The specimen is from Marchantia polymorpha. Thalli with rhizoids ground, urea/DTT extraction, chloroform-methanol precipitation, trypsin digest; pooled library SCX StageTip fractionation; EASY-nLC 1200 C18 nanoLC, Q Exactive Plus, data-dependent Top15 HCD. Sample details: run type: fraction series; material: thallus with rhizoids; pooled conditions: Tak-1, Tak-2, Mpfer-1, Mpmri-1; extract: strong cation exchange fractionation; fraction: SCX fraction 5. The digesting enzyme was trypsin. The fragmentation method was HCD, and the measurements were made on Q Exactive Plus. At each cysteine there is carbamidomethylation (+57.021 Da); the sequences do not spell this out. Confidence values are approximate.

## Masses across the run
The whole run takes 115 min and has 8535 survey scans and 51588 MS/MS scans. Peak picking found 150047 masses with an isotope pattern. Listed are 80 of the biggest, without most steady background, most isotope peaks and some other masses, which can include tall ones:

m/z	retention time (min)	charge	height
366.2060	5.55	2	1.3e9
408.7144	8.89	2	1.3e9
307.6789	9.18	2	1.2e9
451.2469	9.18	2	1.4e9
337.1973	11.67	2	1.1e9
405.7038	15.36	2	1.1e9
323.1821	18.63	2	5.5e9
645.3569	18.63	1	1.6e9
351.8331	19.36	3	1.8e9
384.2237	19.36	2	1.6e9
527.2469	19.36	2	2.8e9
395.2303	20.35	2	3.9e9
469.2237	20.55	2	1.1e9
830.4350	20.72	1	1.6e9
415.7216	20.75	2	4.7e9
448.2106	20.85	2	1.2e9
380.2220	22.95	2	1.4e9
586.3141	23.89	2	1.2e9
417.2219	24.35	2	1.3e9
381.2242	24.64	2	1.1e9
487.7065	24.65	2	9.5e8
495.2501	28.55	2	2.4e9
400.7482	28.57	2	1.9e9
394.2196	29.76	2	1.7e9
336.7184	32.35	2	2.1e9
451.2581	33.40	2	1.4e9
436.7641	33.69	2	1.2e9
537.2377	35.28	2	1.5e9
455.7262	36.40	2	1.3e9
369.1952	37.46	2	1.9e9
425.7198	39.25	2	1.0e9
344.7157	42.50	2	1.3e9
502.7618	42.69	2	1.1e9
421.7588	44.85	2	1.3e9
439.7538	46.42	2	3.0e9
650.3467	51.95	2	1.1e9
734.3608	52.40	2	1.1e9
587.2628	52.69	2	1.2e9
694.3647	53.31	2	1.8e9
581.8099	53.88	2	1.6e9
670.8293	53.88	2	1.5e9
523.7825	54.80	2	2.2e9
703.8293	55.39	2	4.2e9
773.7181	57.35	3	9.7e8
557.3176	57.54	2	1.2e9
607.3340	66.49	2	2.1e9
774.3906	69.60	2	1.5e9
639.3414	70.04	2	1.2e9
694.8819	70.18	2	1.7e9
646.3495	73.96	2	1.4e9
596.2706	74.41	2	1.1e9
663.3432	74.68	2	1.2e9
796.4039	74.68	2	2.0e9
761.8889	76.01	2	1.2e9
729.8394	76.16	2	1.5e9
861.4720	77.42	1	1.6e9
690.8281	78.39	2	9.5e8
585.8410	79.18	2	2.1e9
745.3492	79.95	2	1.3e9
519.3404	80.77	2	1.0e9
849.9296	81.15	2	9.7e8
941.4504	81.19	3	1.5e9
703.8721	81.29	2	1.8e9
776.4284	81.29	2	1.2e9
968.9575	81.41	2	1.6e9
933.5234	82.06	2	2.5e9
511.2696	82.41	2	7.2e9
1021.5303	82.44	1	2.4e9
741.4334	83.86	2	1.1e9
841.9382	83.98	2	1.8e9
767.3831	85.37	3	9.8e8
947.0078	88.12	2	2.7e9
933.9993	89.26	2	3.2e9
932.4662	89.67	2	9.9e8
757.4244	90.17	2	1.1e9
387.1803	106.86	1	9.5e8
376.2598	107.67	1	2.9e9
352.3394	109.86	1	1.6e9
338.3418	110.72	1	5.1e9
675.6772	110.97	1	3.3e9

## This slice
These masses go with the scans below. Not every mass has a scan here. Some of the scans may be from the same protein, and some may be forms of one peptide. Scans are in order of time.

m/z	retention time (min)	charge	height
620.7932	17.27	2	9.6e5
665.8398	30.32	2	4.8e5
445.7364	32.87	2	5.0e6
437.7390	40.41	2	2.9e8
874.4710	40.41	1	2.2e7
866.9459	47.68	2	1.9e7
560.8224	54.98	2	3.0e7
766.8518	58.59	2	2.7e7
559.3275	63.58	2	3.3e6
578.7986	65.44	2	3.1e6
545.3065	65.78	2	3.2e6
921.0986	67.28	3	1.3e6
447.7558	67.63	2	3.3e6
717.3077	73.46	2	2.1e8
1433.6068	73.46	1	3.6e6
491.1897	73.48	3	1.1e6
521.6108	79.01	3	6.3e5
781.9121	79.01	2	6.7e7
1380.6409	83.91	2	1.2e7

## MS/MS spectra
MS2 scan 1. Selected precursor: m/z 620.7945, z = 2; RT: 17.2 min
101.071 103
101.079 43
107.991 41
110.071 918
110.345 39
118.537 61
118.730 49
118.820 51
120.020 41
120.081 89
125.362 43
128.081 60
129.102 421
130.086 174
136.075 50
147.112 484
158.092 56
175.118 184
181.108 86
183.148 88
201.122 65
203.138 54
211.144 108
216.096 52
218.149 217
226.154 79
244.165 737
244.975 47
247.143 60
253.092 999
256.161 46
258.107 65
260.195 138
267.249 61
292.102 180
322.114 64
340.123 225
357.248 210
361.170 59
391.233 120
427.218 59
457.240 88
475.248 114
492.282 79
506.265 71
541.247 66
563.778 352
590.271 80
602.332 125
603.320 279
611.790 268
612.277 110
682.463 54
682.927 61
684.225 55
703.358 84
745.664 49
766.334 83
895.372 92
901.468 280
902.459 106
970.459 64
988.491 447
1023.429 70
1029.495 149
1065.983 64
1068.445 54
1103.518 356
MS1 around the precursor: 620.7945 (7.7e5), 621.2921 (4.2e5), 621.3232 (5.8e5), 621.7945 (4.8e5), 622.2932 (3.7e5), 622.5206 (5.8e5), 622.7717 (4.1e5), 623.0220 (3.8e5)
Labelled peaks: 147.112 -> y1, 218.149 -> y2, 475.248 -> y4, 590.271 -> y5, 703.358 -> y6, 988.491 -> y9, 1103.518 -> y10, 253.092 -> b2, 340.123 -> b3, 766.334 -> b7, 895.372 -> b8, 1023.429 -> b9, 129.102 -> y1-18, 130.086 -> y1-17, 201.122 -> y2-17, 457.240 -> y4-18, 322.114 -> b3-18, 611.790 -> precursor-18^2, 612.277 -> precursor-17^2, 258.107 -> int. EQ, 427.218 -> int. PTLD, 101.071 -> Imm-Q, 110.071 -> Imm-H
Candidates:
1) HN[Deamidated]SPTLDEQAK - high, 99%
From: Glycine cleavage system P protein (AXG93_1062s1130, A0A176W5Y8)

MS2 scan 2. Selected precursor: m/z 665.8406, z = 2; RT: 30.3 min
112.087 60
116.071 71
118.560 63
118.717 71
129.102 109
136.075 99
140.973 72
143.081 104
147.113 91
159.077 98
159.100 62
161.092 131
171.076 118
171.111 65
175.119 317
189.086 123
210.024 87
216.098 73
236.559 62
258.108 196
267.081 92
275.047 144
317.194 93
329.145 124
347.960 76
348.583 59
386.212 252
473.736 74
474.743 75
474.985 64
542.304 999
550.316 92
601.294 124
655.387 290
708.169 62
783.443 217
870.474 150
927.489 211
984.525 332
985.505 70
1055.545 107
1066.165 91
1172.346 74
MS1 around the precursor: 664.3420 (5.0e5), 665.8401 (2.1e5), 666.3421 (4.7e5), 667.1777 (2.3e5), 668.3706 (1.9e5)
Labelled peaks: 175.119 -> y1, 317.194 -> y3, 542.304 -> y6, 655.387 -> y7, 783.443 -> y8, 870.474 -> y9, 927.489 -> y10, 984.525 -> y11, 1055.545 -> y12, 189.086 -> b2, 171.076 -> b2-18, 258.108 -> b3-18, 329.145 -> b4-18, 161.092 -> a2, 143.081 -> int. AA, 159.077 -> int. SA, 216.098 -> int. SQ, 112.087 -> Imm-R-17
Candidates:
1) STSAGGSQLPGAAAR - high, 99%
From: RNA-binding protein 8A (AXG93_3017s1480, A0A176WGX7)

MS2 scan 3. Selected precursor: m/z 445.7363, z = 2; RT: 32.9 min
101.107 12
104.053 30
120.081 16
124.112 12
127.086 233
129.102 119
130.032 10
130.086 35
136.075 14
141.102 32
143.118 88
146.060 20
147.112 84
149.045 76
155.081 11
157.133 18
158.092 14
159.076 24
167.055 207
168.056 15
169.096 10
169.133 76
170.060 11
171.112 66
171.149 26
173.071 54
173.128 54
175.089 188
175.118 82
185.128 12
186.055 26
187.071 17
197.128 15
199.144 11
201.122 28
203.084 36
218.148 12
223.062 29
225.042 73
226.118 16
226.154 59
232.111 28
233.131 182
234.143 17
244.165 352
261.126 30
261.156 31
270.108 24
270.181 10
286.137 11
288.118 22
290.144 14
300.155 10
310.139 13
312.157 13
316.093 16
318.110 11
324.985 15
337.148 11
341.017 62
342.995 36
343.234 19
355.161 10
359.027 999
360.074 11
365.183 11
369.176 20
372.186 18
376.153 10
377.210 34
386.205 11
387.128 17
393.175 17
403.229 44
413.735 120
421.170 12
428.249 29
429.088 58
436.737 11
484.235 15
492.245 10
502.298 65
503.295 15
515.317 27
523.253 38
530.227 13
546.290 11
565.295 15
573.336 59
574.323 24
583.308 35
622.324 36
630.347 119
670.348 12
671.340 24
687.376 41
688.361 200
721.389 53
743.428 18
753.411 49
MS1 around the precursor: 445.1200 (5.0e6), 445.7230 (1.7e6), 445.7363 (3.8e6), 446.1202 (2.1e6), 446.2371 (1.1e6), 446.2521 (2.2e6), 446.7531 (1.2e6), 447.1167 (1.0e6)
Labelled peaks: 147.112 -> y1, 244.165 -> y2, 343.234 -> y3, 515.317 -> y5, 630.347 -> y6, 743.428 -> y7, 261.126 -> b2, 376.153 -> b3, 129.102 -> y1-18, 130.086 -> y1-17, 226.154 -> y2-18, 197.128 -> b2-64, 312.157 -> b3-64, 530.227 -> b5-18, 583.308 -> b6-64, 233.131 -> a2, 413.735 -> precursor-64^2, 101.107 -> Imm-K, 104.053 -> Imm-M
Candidates:
1) M[Oxidation]IDATVPK - high, 99%
From: Glycine cleavage system P protein (AXG93_1062s1130, A0A176W5Y8)

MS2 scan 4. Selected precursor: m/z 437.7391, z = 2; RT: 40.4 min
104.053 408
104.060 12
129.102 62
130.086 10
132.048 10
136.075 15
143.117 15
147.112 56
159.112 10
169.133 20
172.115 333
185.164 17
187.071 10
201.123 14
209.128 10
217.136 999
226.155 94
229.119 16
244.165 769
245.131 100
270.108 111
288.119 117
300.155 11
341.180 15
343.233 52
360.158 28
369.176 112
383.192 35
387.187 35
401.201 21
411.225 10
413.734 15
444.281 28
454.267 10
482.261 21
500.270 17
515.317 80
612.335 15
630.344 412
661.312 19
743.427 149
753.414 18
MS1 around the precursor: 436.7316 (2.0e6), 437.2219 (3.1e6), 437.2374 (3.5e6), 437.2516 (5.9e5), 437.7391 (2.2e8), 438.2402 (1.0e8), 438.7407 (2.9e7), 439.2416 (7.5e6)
Compared with scan 3, this peptide measures about 15.99 Da lighter. Recurring here: scan 3's y1, y2, y3, y5, y6 and y7. Moved by the same mass: that scan's b2 to 245.131, b3 to 360.158.
Labelled peaks: 147.112 -> y1, 244.165 -> y2, 343.233 -> y3, 444.281 -> y4, 515.317 -> y5, 630.344 -> y6, 743.427 -> y7, 245.131 -> b2, 360.158 -> b3, 129.102 -> y1-18, 130.086 -> y1-17, 226.155 -> y2-18, 612.335 -> y6-18, 217.136 -> a2, 187.071 -> int. DA, 201.123 -> int. TV, 229.119 -> int. ID, 270.108 -> int. DAT-18, 288.119 -> int. DAT, 300.155 -> int. IDA, 387.187 -> int. DATV, 401.201 -> int. IDAT, 104.053 -> Imm-M
Candidates:
1) MIDATVPK - high, 99%
From: Glycine cleavage system P protein (AXG93_1062s1130, A0A176W5Y8)

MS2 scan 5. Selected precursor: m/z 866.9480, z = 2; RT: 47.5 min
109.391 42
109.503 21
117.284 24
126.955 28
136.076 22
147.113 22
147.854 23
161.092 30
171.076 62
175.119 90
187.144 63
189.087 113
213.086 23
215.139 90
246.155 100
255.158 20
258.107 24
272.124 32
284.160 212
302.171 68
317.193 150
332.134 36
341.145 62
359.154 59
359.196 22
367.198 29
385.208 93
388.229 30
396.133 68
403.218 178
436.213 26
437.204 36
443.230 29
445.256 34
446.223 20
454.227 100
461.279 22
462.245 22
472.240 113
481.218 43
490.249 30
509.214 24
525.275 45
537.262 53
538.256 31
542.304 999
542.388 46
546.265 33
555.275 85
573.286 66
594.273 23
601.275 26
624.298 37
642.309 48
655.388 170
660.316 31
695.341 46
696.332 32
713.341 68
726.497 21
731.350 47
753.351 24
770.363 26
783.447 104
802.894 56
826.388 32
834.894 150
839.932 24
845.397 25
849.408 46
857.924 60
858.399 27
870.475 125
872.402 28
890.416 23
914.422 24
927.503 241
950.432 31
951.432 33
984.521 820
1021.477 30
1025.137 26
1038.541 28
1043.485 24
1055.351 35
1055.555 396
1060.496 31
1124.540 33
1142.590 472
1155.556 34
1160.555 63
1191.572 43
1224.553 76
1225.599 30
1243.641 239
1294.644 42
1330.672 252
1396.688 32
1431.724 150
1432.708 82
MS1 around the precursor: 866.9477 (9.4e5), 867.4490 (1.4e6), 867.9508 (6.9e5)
Compared with scan 2, this peptide measures about 402.21 Da heavier. Shared peaks include scan 2's y3, y6, y7, y8, y9, y10, y11 and y12.
Labelled peaks: 175.119 -> y1, 246.155 -> y2, 317.193 -> y3, 388.229 -> y4, 445.256 -> y5, 542.304 -> y6, 655.388 -> y7, 783.447 -> y8, 870.475 -> y9, 927.503 -> y10, 984.521 -> y11, 1055.555 -> y12, 1142.590 -> y13, 1243.641 -> y14, 1330.672 -> y15, 1431.724 -> y16, 189.087 -> b2, 302.171 -> b3, 403.218 -> b4, 490.249 -> b5, 950.432 -> b11, 1191.572 -> b13, 525.275 -> y6-17, 1038.541 -> y12-17, 171.076 -> b2-18, 284.160 -> b3-18, 385.208 -> b4-18, 472.240 -> b5-18, 573.286 -> b6-18, 660.316 -> b7-18, 731.350 -> b8-18, 845.397 -> b10-18, 1060.496 -> b12-18, 161.092 -> a2, 187.144 -> int. TI-28, 215.139 -> int. TI, 951.432 -> b11 13C
Candidates:
1) STITSTSAGGSQLPGAAAR - high, 99%
From: RNA-binding protein 8A (AXG93_3017s1480, A0A176WGX7)

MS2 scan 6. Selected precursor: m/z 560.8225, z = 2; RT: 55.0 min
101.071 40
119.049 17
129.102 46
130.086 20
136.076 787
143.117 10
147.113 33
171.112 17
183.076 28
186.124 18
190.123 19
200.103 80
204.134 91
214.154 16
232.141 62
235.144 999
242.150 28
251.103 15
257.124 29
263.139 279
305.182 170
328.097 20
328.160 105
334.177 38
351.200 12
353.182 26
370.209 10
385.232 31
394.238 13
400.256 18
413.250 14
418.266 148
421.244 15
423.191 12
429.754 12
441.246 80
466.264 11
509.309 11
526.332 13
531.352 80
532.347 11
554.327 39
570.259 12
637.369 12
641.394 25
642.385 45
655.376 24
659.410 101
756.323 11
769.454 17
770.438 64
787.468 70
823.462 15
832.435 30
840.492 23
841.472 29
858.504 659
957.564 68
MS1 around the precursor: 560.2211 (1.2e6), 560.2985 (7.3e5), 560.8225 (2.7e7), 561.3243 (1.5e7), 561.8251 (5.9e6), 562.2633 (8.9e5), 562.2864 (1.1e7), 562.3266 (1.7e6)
Labelled peaks: 147.113 -> y1, 204.134 -> y2, 305.182 -> y3, 418.266 -> y4, 531.352 -> y5, 659.410 -> y6, 787.468 -> y7, 394.238 -> y7^2, 858.504 -> y8, 429.754 -> y8^2, 957.564 -> y9, 263.139 -> b2, 334.177 -> b3, 129.102 -> y1-18, 130.086 -> y1-17, 186.124 -> y2-18, 400.256 -> y4-18, 641.394 -> y6-18, 642.385 -> y6-17, 769.454 -> y7-18, 770.438 -> y7-17, 385.232 -> y7-18^2, 840.492 -> y8-18, 841.472 -> y8-17, 421.244 -> y8-17^2, 235.144 -> a2, 143.117 -> int. VA-28, 171.112 -> int. VA, 200.103 -> int. AQ, 214.154 -> int. QI-28, 242.150 -> int. QI, 257.124 -> int. QQ, 328.160 -> int. AQQ, 370.209 -> int. QQI, 441.246 -> int. AQQI, 101.071 -> Imm-Q, 136.076 -> Imm-Y
Candidates:
1) YVAQQILTGK - high, 99%
From: GDSL esterase/lipase (Mp_7g02160, A0AAF6BVA9)

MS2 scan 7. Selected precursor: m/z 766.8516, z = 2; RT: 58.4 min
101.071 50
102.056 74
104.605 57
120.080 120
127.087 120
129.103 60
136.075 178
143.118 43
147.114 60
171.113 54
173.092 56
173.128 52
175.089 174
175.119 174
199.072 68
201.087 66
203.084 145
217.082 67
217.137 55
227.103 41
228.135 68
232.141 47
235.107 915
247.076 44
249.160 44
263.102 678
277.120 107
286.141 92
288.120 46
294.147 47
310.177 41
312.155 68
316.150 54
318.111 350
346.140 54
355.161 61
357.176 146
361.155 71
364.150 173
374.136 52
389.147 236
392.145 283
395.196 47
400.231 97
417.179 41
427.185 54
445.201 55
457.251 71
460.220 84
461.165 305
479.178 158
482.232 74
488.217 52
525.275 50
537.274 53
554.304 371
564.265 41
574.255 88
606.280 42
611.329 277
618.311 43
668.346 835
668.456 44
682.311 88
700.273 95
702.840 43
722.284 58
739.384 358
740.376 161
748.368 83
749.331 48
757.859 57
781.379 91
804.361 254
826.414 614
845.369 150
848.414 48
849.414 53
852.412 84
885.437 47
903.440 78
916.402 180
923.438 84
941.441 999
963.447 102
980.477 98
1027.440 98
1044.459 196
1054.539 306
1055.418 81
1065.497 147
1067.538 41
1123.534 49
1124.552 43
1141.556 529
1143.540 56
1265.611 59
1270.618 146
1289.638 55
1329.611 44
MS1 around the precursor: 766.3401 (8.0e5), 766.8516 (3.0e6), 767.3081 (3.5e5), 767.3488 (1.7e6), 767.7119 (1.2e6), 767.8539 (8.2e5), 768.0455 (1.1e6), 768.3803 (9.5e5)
Labelled peaks: 175.119 -> y1, 400.231 -> y3, 457.251 -> y4, 554.304 -> y5, 611.329 -> y6, 668.346 -> y7, 739.384 -> y8, 826.414 -> y9, 941.441 -> y10, 1141.556 -> y12, 263.102 -> b2, 392.145 -> b3, 479.178 -> b4, 537.274 -> y5-17, 923.438 -> y10-18, 374.136 -> b3-18, 461.165 -> b4-18, 574.255 -> b5-18, 235.107 -> a2, 364.150 -> a3, 199.072 -> int. ES-18, 217.082 -> int. ES, 277.120 -> int. FE, 316.150 -> int. SLD, 101.071 -> Imm-Q, 102.056 -> Imm-E, 120.080 -> Imm-F
Candidates:
1) DFESLDSAGGPGPQR - high, 99%
From: RNA-binding protein 8A (AXG93_3017s1480, A0A176WGX7)

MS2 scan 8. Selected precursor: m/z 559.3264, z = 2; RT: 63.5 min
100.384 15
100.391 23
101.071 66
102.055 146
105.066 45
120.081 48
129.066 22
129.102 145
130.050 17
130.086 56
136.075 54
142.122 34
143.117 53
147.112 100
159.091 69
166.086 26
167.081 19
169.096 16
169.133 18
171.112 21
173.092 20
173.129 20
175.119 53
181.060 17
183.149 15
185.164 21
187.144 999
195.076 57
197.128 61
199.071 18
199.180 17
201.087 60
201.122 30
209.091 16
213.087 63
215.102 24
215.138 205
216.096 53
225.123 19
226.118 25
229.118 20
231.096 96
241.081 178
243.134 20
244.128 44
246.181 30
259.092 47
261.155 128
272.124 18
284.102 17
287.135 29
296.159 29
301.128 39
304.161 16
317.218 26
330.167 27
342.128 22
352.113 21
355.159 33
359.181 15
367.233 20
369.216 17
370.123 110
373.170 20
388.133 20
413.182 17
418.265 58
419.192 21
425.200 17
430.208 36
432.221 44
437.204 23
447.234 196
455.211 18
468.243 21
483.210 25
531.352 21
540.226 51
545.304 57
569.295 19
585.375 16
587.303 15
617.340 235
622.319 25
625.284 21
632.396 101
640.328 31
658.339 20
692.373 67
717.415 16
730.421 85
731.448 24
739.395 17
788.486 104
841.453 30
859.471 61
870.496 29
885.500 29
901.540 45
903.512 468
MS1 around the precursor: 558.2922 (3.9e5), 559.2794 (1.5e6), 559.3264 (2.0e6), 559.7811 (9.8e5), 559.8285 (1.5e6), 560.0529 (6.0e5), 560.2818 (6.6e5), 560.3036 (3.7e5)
Labelled peaks: 147.112 -> y1, 246.181 -> y2, 317.218 -> y3, 418.265 -> y4, 531.352 -> y5, 632.396 -> y6, 788.486 -> y8, 903.512 -> y9, 215.138 -> b2, 330.167 -> b3, 587.303 -> b6, 129.102 -> y1-18, 130.086 -> y1-17, 885.500 -> y9-18, 197.128 -> b2-18, 468.243 -> b5-18, 569.295 -> b6-18, 187.144 -> a2, 272.124 -> int. N[Deamidated]GV, 373.170 -> int. N[Deamidated]GVT
Candidates:
1) TIN[Deamidated]GVTLTAVK - high, 99%
From: GDSL esterase/lipase (Mp_7g02160, A0AAF6BVA9)

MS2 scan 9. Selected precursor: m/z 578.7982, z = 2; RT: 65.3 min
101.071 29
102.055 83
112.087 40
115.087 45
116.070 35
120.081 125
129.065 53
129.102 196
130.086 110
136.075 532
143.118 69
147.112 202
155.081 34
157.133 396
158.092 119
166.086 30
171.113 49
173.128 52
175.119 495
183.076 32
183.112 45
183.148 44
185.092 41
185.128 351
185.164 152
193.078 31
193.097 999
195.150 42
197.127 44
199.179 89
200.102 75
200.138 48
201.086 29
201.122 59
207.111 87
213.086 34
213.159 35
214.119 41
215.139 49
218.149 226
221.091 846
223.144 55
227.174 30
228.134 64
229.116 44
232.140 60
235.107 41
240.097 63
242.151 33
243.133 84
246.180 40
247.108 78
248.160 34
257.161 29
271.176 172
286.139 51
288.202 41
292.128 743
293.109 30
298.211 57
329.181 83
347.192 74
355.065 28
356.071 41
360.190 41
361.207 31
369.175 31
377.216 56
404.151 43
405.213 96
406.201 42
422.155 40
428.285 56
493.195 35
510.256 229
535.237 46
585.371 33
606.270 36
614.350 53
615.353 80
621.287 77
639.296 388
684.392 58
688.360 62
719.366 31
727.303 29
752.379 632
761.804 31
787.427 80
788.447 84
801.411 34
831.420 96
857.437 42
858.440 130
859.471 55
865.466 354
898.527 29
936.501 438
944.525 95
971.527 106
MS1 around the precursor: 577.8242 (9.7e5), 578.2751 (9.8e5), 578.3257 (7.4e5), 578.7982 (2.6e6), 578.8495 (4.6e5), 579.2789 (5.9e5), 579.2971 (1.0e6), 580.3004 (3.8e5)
Labelled peaks: 147.112 -> y1, 218.149 -> y2, 347.192 -> y3, 510.256 -> y4, 639.296 -> y5, 752.379 -> y6, 865.466 -> y7, 936.501 -> y8, 221.091 -> b2, 292.128 -> b3, 405.213 -> b4, 129.102 -> y1-18, 130.086 -> y1-17, 200.138 -> y2-18, 201.122 -> y2-17, 329.181 -> y3-18, 621.287 -> y5-18, 193.097 -> a2, 377.216 -> a4, 157.133 -> int. AL-28, 183.076 -> int. EA-18, 185.128 -> int. AL, 199.179 -> int. LI-28, 201.086 -> int. EA, 207.111 -> int. YA-28, 215.139 -> int. IE-28, 227.174 -> int. LI, 235.107 -> int. YA, 243.133 -> int. IE, 298.211 -> int. ALI, 422.155 -> int. EYE, 493.195 -> int. EYEA, 535.237 -> int. IEYE, 102.055 -> Imm-E, 136.075 -> Imm-Y
Candidates:
1) GYALIEYEAK - high, 99%
From: RNA-binding protein 8A (AXG93_3017s1480, A0A176WGX7)

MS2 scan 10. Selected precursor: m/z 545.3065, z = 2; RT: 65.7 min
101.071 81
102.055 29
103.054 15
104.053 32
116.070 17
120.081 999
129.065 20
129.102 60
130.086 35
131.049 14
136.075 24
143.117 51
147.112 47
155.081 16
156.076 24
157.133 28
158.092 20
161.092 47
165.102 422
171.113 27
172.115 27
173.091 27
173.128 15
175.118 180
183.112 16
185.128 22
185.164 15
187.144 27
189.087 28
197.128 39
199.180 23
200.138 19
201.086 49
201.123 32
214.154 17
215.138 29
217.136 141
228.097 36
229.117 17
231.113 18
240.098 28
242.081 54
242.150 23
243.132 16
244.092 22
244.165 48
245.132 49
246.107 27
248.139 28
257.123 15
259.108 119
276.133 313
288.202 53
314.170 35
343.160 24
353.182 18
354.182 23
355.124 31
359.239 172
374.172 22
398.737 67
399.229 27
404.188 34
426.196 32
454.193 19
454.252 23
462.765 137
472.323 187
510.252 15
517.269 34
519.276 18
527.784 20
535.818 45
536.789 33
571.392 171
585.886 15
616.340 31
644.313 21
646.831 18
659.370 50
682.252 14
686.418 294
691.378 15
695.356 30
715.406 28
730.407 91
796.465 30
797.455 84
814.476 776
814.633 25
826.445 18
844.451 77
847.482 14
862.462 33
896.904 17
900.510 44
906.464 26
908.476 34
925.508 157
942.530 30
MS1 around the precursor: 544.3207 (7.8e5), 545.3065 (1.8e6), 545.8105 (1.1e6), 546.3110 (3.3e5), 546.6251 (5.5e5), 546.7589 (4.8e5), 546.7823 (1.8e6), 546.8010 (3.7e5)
Labelled peaks: 175.118 -> y1, 288.202 -> y2, 359.239 -> y3, 472.323 -> y4, 571.392 -> y5, 686.418 -> y6, 814.476 -> y7, 942.530 -> y8, 276.133 -> b2, 404.188 -> b3, 158.092 -> y1-17, 796.465 -> y7-18, 797.455 -> y7-17, 398.737 -> y7-18^2, 399.229 -> y7-17^2, 925.508 -> y8-17, 462.765 -> y8-18^2, 259.108 -> b2-17, 248.139 -> a2, 536.789 -> precursor-17^2, 157.133 -> int. IA-28, 185.128 -> int. IA, 244.092 -> int. QD, 257.123 -> int. QQ, 343.160 -> int. QDV, 101.071 -> Imm-Q, 120.081 -> Imm-F
Candidates:
1) FQQDVIALR - high, 99%
From: GDSL esterase/lipase (Mp_7g02160, A0AAF6BVA9)

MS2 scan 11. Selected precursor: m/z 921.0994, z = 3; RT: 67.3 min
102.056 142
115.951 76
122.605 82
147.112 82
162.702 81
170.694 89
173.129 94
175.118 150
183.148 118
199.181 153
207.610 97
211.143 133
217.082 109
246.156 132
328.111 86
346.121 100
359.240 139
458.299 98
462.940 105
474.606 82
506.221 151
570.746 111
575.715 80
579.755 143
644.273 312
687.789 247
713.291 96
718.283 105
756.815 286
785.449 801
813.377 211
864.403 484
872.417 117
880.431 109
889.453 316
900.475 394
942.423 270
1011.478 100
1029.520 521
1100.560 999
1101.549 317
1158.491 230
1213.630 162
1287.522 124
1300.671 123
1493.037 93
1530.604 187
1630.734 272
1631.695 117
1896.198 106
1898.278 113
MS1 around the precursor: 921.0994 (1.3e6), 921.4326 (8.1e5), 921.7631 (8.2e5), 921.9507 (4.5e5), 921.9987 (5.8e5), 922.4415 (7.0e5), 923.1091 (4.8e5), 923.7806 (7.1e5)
Labelled peaks: 175.118 -> y1, 246.156 -> y2, 359.240 -> y3, 785.449 -> y7, 900.475 -> y8, 1029.520 -> y9, 1100.560 -> y10, 1213.630 -> y11, 1300.671 -> y12, 813.377 -> b8, 942.423 -> b9, 1158.491 -> b11, 579.755 -> b11^2, 1287.522 -> b12, 644.273 -> b12^2, 687.789 -> b13^2, 506.221 -> b10-18^2, 570.746 -> b11-18^2, 1530.604 -> b15-18, 217.082 -> int. ES, 328.111 -> int. ESE-18, 346.121 -> int. ESE, 102.056 -> Imm-E
Candidates:
1) RVEADGGQESEESSSIAEDPTEVIAR - high, 99%
From: Biogenesis of lysosome-related organelles complex 1 subunit 7 (Mp_4g09530, A0AAF6B848)

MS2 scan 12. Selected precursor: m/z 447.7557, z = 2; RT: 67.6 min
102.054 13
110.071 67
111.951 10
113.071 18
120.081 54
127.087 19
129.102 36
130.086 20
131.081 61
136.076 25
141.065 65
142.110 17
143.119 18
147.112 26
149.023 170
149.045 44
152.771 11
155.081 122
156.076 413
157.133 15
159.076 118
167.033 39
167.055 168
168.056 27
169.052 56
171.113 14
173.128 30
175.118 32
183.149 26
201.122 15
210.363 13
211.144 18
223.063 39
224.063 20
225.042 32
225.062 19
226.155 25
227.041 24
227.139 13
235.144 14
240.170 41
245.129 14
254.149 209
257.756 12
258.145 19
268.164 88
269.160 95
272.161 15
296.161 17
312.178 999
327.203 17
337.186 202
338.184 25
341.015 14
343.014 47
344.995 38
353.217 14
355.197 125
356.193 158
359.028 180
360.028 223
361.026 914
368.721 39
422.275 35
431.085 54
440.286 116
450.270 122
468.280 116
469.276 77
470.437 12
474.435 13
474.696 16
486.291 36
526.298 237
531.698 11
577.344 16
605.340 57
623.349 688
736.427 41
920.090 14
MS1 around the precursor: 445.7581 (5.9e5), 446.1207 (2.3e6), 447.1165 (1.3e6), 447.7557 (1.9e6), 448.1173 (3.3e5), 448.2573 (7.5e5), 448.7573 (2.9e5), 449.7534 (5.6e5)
Labelled peaks: 156.076 -> y1, 269.160 -> y2, 356.193 -> y3, 469.276 -> y4, 235.144 -> y4^2, 526.298 -> y5, 623.349 -> y6, 312.178 -> y6^2, 736.427 -> y7, 368.721 -> y7^2, 159.076 -> b2, 272.161 -> b3, 338.184 -> y3-18, 605.340 -> y6-18, 141.065 -> b2-18, 254.149 -> b3-18, 131.081 -> a2, 127.087 -> int. PG-28, 143.119 -> int. GI-28, 155.081 -> int. PG, 171.113 -> int. GI, 173.128 -> int. SL-28, 183.149 -> int. LP-28, 201.122 -> int. SL, 211.144 -> int. LP, 258.145 -> int. GIS, 268.164 -> int. LPG, 355.197 -> int. SLPG, 468.280 -> int. PGISL, 110.071 -> Imm-H
Candidates:
1) ASLPGISLH - high, 99%
From: GDSL esterase/lipase (Mp_7g02160, A0AAF6BVA9)

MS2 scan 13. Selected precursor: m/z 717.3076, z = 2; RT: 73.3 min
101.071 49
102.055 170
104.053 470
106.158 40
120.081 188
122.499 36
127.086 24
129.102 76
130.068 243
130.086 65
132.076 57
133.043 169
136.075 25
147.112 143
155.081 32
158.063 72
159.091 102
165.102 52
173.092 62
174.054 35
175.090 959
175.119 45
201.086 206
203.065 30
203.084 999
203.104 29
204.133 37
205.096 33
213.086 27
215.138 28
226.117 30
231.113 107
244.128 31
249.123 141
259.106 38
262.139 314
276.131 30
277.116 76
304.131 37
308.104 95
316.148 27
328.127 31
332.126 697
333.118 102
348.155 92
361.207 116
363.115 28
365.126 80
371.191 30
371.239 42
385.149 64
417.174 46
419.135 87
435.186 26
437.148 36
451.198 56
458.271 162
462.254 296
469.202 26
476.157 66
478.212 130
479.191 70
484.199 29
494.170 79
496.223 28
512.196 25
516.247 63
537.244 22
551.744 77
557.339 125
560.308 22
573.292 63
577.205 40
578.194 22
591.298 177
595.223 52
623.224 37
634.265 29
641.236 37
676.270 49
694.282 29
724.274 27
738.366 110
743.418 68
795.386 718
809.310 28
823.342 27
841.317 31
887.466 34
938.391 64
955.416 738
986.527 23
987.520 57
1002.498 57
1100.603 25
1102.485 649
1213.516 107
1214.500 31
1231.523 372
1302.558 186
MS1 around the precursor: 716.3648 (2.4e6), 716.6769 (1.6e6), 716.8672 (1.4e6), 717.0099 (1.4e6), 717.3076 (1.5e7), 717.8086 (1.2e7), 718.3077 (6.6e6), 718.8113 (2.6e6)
Labelled peaks: 147.112 -> y1, 262.139 -> y2, 361.207 -> y3, 462.254 -> y4, 591.298 -> y5, 738.366 -> y6, 795.386 -> y7, 955.416 -> y8, 478.212 -> y8^2, 1102.485 -> y9, 551.744 -> y9^2, 1231.523 -> y10, 1302.558 -> y11, 203.084 -> b2, 332.126 -> b3, 479.191 -> b4, 129.102 -> y1-18, 130.086 -> y1-17, 244.128 -> y2-18, 573.292 -> y5-18, 938.391 -> y8-17, 469.202 -> y8-18^2, 1213.516 -> y10-18, 1214.500 -> y10-17, 175.090 -> a2, 304.131 -> a3, 451.198 -> a4, 173.092 -> int. AE-28, 201.086 -> int. AE, 205.096 -> int. GF, 249.123 -> int. EF-28, 259.106 -> int. EF-18, 277.116 -> int. EF, 308.104 -> int. FC, 316.148 -> int. TVD, 348.155 -> int. AEF, 365.126 -> int. FCG, 419.135 -> int. EFC-18, 435.186 -> int. GFET, 437.148 -> int. EFC, 494.170 -> int. EFCG, 512.196 -> int. FCGF, 102.055 -> Imm-E, 104.053 -> Imm-M, 120.081 -> Imm-F, 133.043 -> Imm-C(cam)
Candidates:
1) MAEFCGFETVDK - high, 99%
From: Glycine cleavage system P protein (AXG93_1062s1130, A0A176W5Y8)

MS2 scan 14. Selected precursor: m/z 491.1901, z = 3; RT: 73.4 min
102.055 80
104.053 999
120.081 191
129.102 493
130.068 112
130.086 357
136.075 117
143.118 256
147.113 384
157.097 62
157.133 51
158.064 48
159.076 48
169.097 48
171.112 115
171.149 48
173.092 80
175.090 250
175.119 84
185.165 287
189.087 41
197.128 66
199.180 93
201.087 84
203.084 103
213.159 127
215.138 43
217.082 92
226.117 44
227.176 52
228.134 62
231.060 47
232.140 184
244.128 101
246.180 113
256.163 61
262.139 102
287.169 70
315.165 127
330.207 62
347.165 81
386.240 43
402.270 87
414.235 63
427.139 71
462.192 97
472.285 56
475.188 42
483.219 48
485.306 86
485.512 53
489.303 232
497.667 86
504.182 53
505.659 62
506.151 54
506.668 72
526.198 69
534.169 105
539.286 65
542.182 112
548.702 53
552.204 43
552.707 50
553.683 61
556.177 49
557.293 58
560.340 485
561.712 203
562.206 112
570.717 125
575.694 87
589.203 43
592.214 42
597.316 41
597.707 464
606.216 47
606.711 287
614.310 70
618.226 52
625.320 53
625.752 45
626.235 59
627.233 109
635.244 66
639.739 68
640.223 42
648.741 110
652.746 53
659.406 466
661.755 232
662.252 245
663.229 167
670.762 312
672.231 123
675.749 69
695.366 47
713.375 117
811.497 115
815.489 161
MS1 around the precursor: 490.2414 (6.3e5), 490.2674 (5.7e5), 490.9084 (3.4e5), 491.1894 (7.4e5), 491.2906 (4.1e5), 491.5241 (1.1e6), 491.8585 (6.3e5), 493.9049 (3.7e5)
Labelled peaks: 147.113 -> y1, 262.139 -> y2, 570.717 -> y9^2, 635.244 -> y10^2, 670.762 -> y11^2, 203.084 -> b2, 129.102 -> y1-18, 130.086 -> y1-17, 244.128 -> y2-18, 561.712 -> y9-18^2, 562.206 -> y9-17^2, 626.235 -> y10-18^2, 661.755 -> y11-18^2, 662.252 -> y11-17^2, 175.090 -> a2, 485.512 -> precursor-17^3, 102.055 -> Imm-E, 104.053 -> Imm-M, 120.081 -> Imm-F
Candidates:
1) MAEFCGFETVDK and a calcium ion in place of two protons (+37.947 Da), position not fixed by the fragments - low, 40%
From: Glycine cleavage system P protein (AXG93_1062s1130, A0A176W5Y8), if the peptide is right

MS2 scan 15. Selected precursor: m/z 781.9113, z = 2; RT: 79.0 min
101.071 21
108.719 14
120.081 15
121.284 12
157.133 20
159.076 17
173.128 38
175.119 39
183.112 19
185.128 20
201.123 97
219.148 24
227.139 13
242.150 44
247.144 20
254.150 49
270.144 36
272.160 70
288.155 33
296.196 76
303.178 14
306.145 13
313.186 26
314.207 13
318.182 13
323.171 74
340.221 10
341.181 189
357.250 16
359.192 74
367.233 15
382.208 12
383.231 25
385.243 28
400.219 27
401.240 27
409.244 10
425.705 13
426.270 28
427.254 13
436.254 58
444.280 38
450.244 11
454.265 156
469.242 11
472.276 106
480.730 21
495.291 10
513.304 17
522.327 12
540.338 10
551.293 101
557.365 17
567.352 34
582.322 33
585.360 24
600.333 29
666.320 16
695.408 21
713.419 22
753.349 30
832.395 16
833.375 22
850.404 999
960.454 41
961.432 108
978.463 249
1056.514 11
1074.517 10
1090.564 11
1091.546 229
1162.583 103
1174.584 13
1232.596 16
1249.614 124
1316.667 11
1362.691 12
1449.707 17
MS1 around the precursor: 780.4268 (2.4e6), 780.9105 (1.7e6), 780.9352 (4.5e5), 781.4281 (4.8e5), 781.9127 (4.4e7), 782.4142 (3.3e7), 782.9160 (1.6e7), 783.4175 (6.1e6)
Labelled peaks: 175.119 -> y1, 303.178 -> y2, 450.244 -> y3, 551.293 -> y4, 666.320 -> y5, 753.349 -> y6, 850.404 -> y7, 425.705 -> y7^2, 978.463 -> y8, 1091.546 -> y9, 1162.583 -> y10, 1249.614 -> y11, 1362.691 -> y12, 201.123 -> b2, 314.207 -> b3, 401.240 -> b4, 472.276 -> b5, 585.360 -> b6, 713.419 -> b7, 832.395 -> y7-18, 833.375 -> y7-17, 960.454 -> y8-18, 961.432 -> y8-17, 480.730 -> y8-18^2, 1074.517 -> y9-17, 1232.596 -> y11-17, 183.112 -> b2-18, 296.196 -> b3-18, 383.231 -> b4-18, 454.265 -> b5-18, 567.352 -> b6-18, 695.408 -> b7-18, 173.128 -> a2, 444.280 -> a5, 557.365 -> a6, 157.133 -> int. AL-28, 159.076 -> int. SA, 185.128 -> int. AL, 242.150 -> int. LQ, 254.150 -> int. LSA-18, 270.144 -> int. SLS-18, 272.160 -> int. LSA, 288.155 -> int. SLS, 313.186 -> int. ALQ, 359.192 -> int. SLSA, 385.243 -> int. LSAL, 400.219 -> int. SALQ, 101.071 -> Imm-Q, 120.081 -> Imm-F
Candidates:
1) ISLSALQPSDTFQR - high, 99%
From: Glycine cleavage system P protein (AXG93_1062s1130, A0A176W5Y8)

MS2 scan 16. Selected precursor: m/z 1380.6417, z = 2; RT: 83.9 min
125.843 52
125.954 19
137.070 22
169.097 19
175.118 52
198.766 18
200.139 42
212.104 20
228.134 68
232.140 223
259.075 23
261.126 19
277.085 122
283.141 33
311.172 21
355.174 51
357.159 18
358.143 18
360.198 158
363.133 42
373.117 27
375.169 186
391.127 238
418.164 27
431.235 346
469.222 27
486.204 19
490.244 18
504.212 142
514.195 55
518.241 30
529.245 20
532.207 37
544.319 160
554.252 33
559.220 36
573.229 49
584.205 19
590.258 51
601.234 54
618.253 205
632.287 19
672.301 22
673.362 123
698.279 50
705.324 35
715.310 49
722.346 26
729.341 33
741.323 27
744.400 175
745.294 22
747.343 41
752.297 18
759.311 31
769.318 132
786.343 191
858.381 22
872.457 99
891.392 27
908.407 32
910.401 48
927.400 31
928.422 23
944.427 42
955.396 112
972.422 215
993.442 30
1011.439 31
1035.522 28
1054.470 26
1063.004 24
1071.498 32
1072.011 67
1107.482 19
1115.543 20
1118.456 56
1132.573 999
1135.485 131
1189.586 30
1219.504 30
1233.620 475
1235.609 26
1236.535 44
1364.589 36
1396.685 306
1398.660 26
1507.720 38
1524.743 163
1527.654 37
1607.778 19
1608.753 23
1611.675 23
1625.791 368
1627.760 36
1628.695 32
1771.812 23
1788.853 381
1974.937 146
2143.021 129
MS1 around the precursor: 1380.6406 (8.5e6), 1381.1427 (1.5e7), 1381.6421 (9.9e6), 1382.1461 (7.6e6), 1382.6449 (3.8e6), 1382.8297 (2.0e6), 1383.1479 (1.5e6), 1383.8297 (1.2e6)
Labelled peaks: 175.118 -> y1, 232.140 -> y2, 360.198 -> y3, 431.235 -> y4, 544.319 -> y5, 673.362 -> y6, 744.400 -> y7, 872.457 -> y8, 1035.522 -> y9, 1132.573 -> y10, 1233.620 -> y11, 1396.685 -> y12, 1524.743 -> y13, 1625.791 -> y14, 1788.853 -> y15, 1974.937 -> y16, 2143.021 -> y18, 1072.011 -> y18^2, 228.134 -> b2, 375.169 -> b3, 504.212 -> b4, 618.253 -> b5, 715.310 -> b6, 786.343 -> b7, 972.422 -> b8, 1135.485 -> b9, 1236.535 -> b10, 1364.589 -> b11, 1527.654 -> b12, 1628.695 -> b13, 1115.543 -> y10-17, 1507.720 -> y13-17, 1607.778 -> y14-18, 1608.753 -> y14-17, 1771.812 -> y15-17, 1063.004 -> y18-18^2, 311.172 -> b3-64, 357.159 -> b3-18, 358.143 -> b3-17, 486.204 -> b4-18, 554.252 -> b5-64, 601.234 -> b5-17, 698.279 -> b6-17, 722.346 -> b7-64, 769.318 -> b7-17, 955.396 -> b8-17, 1118.456 -> b9-17, 1219.504 -> b10-17, 1611.675 -> b13-17, 200.139 -> a2, 590.258 -> a5, 944.427 -> a8, 169.097 -> int. PA, 212.104 -> int. NP, 259.075 -> int. M[Oxidation]E-18, 261.126 -> int. IM[Oxidation], 277.085 -> int. M[Oxidation]E, 283.141 -> int. NPA, 355.174 -> int. PAW, 373.117 -> int. M[Oxidation]EN-18, 391.127 -> int. M[Oxidation]EN, 469.222 -> int. NPAW, 518.241 -> int. PAWY, 747.343 -> int. PAWYTQ
Candidates:
1) NIM[Oxidation]ENPAWYTQYTPYQAEIAQGR - high, 99%
From: Glycine cleavage system P protein (AXG93_1062s1130, A0A176W5Y8)

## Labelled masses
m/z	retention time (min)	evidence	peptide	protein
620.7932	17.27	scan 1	HN[Deamidated]SPTLDEQAK	Glycine cleavage system P protein (A0A176W5Y8)
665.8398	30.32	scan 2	STSAGGSQLPGAAAR	RNA-binding protein 8A (A0A176WGX7)
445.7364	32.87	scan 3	M[Oxidation]IDATVPK	Glycine cleavage system P protein (A0A176W5Y8)
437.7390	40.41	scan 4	MIDATVPK	Glycine cleavage system P protein (A0A176W5Y8)
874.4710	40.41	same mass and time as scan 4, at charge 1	MIDATVPK	Glycine cleavage system P protein (A0A176W5Y8)
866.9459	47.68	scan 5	STITSTSAGGSQLPGAAAR	RNA-binding protein 8A (A0A176WGX7)
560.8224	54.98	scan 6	YVAQQILTGK	GDSL esterase/lipase (A0AAF6BVA9)
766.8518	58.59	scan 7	DFESLDSAGGPGPQR	RNA-binding protein 8A (A0A176WGX7)
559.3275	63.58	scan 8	TIN[Deamidated]GVTLTAVK	GDSL esterase/lipase (A0AAF6BVA9)
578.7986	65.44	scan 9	GYALIEYEAK	RNA-binding protein 8A (A0A176WGX7)
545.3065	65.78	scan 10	FQQDVIALR	GDSL esterase/lipase (A0AAF6BVA9)
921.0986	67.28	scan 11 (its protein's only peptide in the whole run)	RVEADGGQESEESSSIAEDPTEVIAR	Biogenesis of lysosome-related organelles complex 1 subunit 7 (A0AAF6B848) (rests on one peptide)
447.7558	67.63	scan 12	ASLPGISLH	GDSL esterase/lipase (A0AAF6BVA9)
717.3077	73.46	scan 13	MAEFCGFETVDK	Glycine cleavage system P protein (A0A176W5Y8)
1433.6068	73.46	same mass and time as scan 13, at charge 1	MAEFCGFETVDK	Glycine cleavage system P protein (A0A176W5Y8)
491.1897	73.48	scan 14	MAEFCGFETVDK with a calcium ion in place of two protons (+37.947 Da) (unlocalised) (only a guess)	Glycine cleavage system P protein (A0A176W5Y8), if the peptide is right
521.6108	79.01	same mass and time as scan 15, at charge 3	ISLSALQPSDTFQR	Glycine cleavage system P protein (A0A176W5Y8)
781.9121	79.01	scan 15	ISLSALQPSDTFQR	Glycine cleavage system P protein (A0A176W5Y8)
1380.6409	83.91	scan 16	NIM[Oxidation]ENPAWYTQYTPYQAEIAQGR	Glycine cleavage system P protein (A0A176W5Y8)

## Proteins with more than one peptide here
- Scans 1, 3, 4, 13, 15 and 16: 5 peptides of Glycine cleavage system P protein (AXG93_1062s1130, A0A176W5Y8). These scans cover residues 72-85, 87-117 and 172-194 of its 1043 residues. Scan 14 may belong here too.
- Scans 2, 5, 7 and 9: 4 peptides of RNA-binding protein 8A (AXG93_3017s1480, A0A176WGX7). These scans cover residues 40-58, 81-95 and 142-151 of its 207 residues.
- Scans 6, 8, 10 and 12: 4 peptides of GDSL esterase/lipase (Mp_7g02160, A0AAF6BVA9). These scans cover residues 132-140, 266-274, 321-331 and 353-362 of its 381 residues.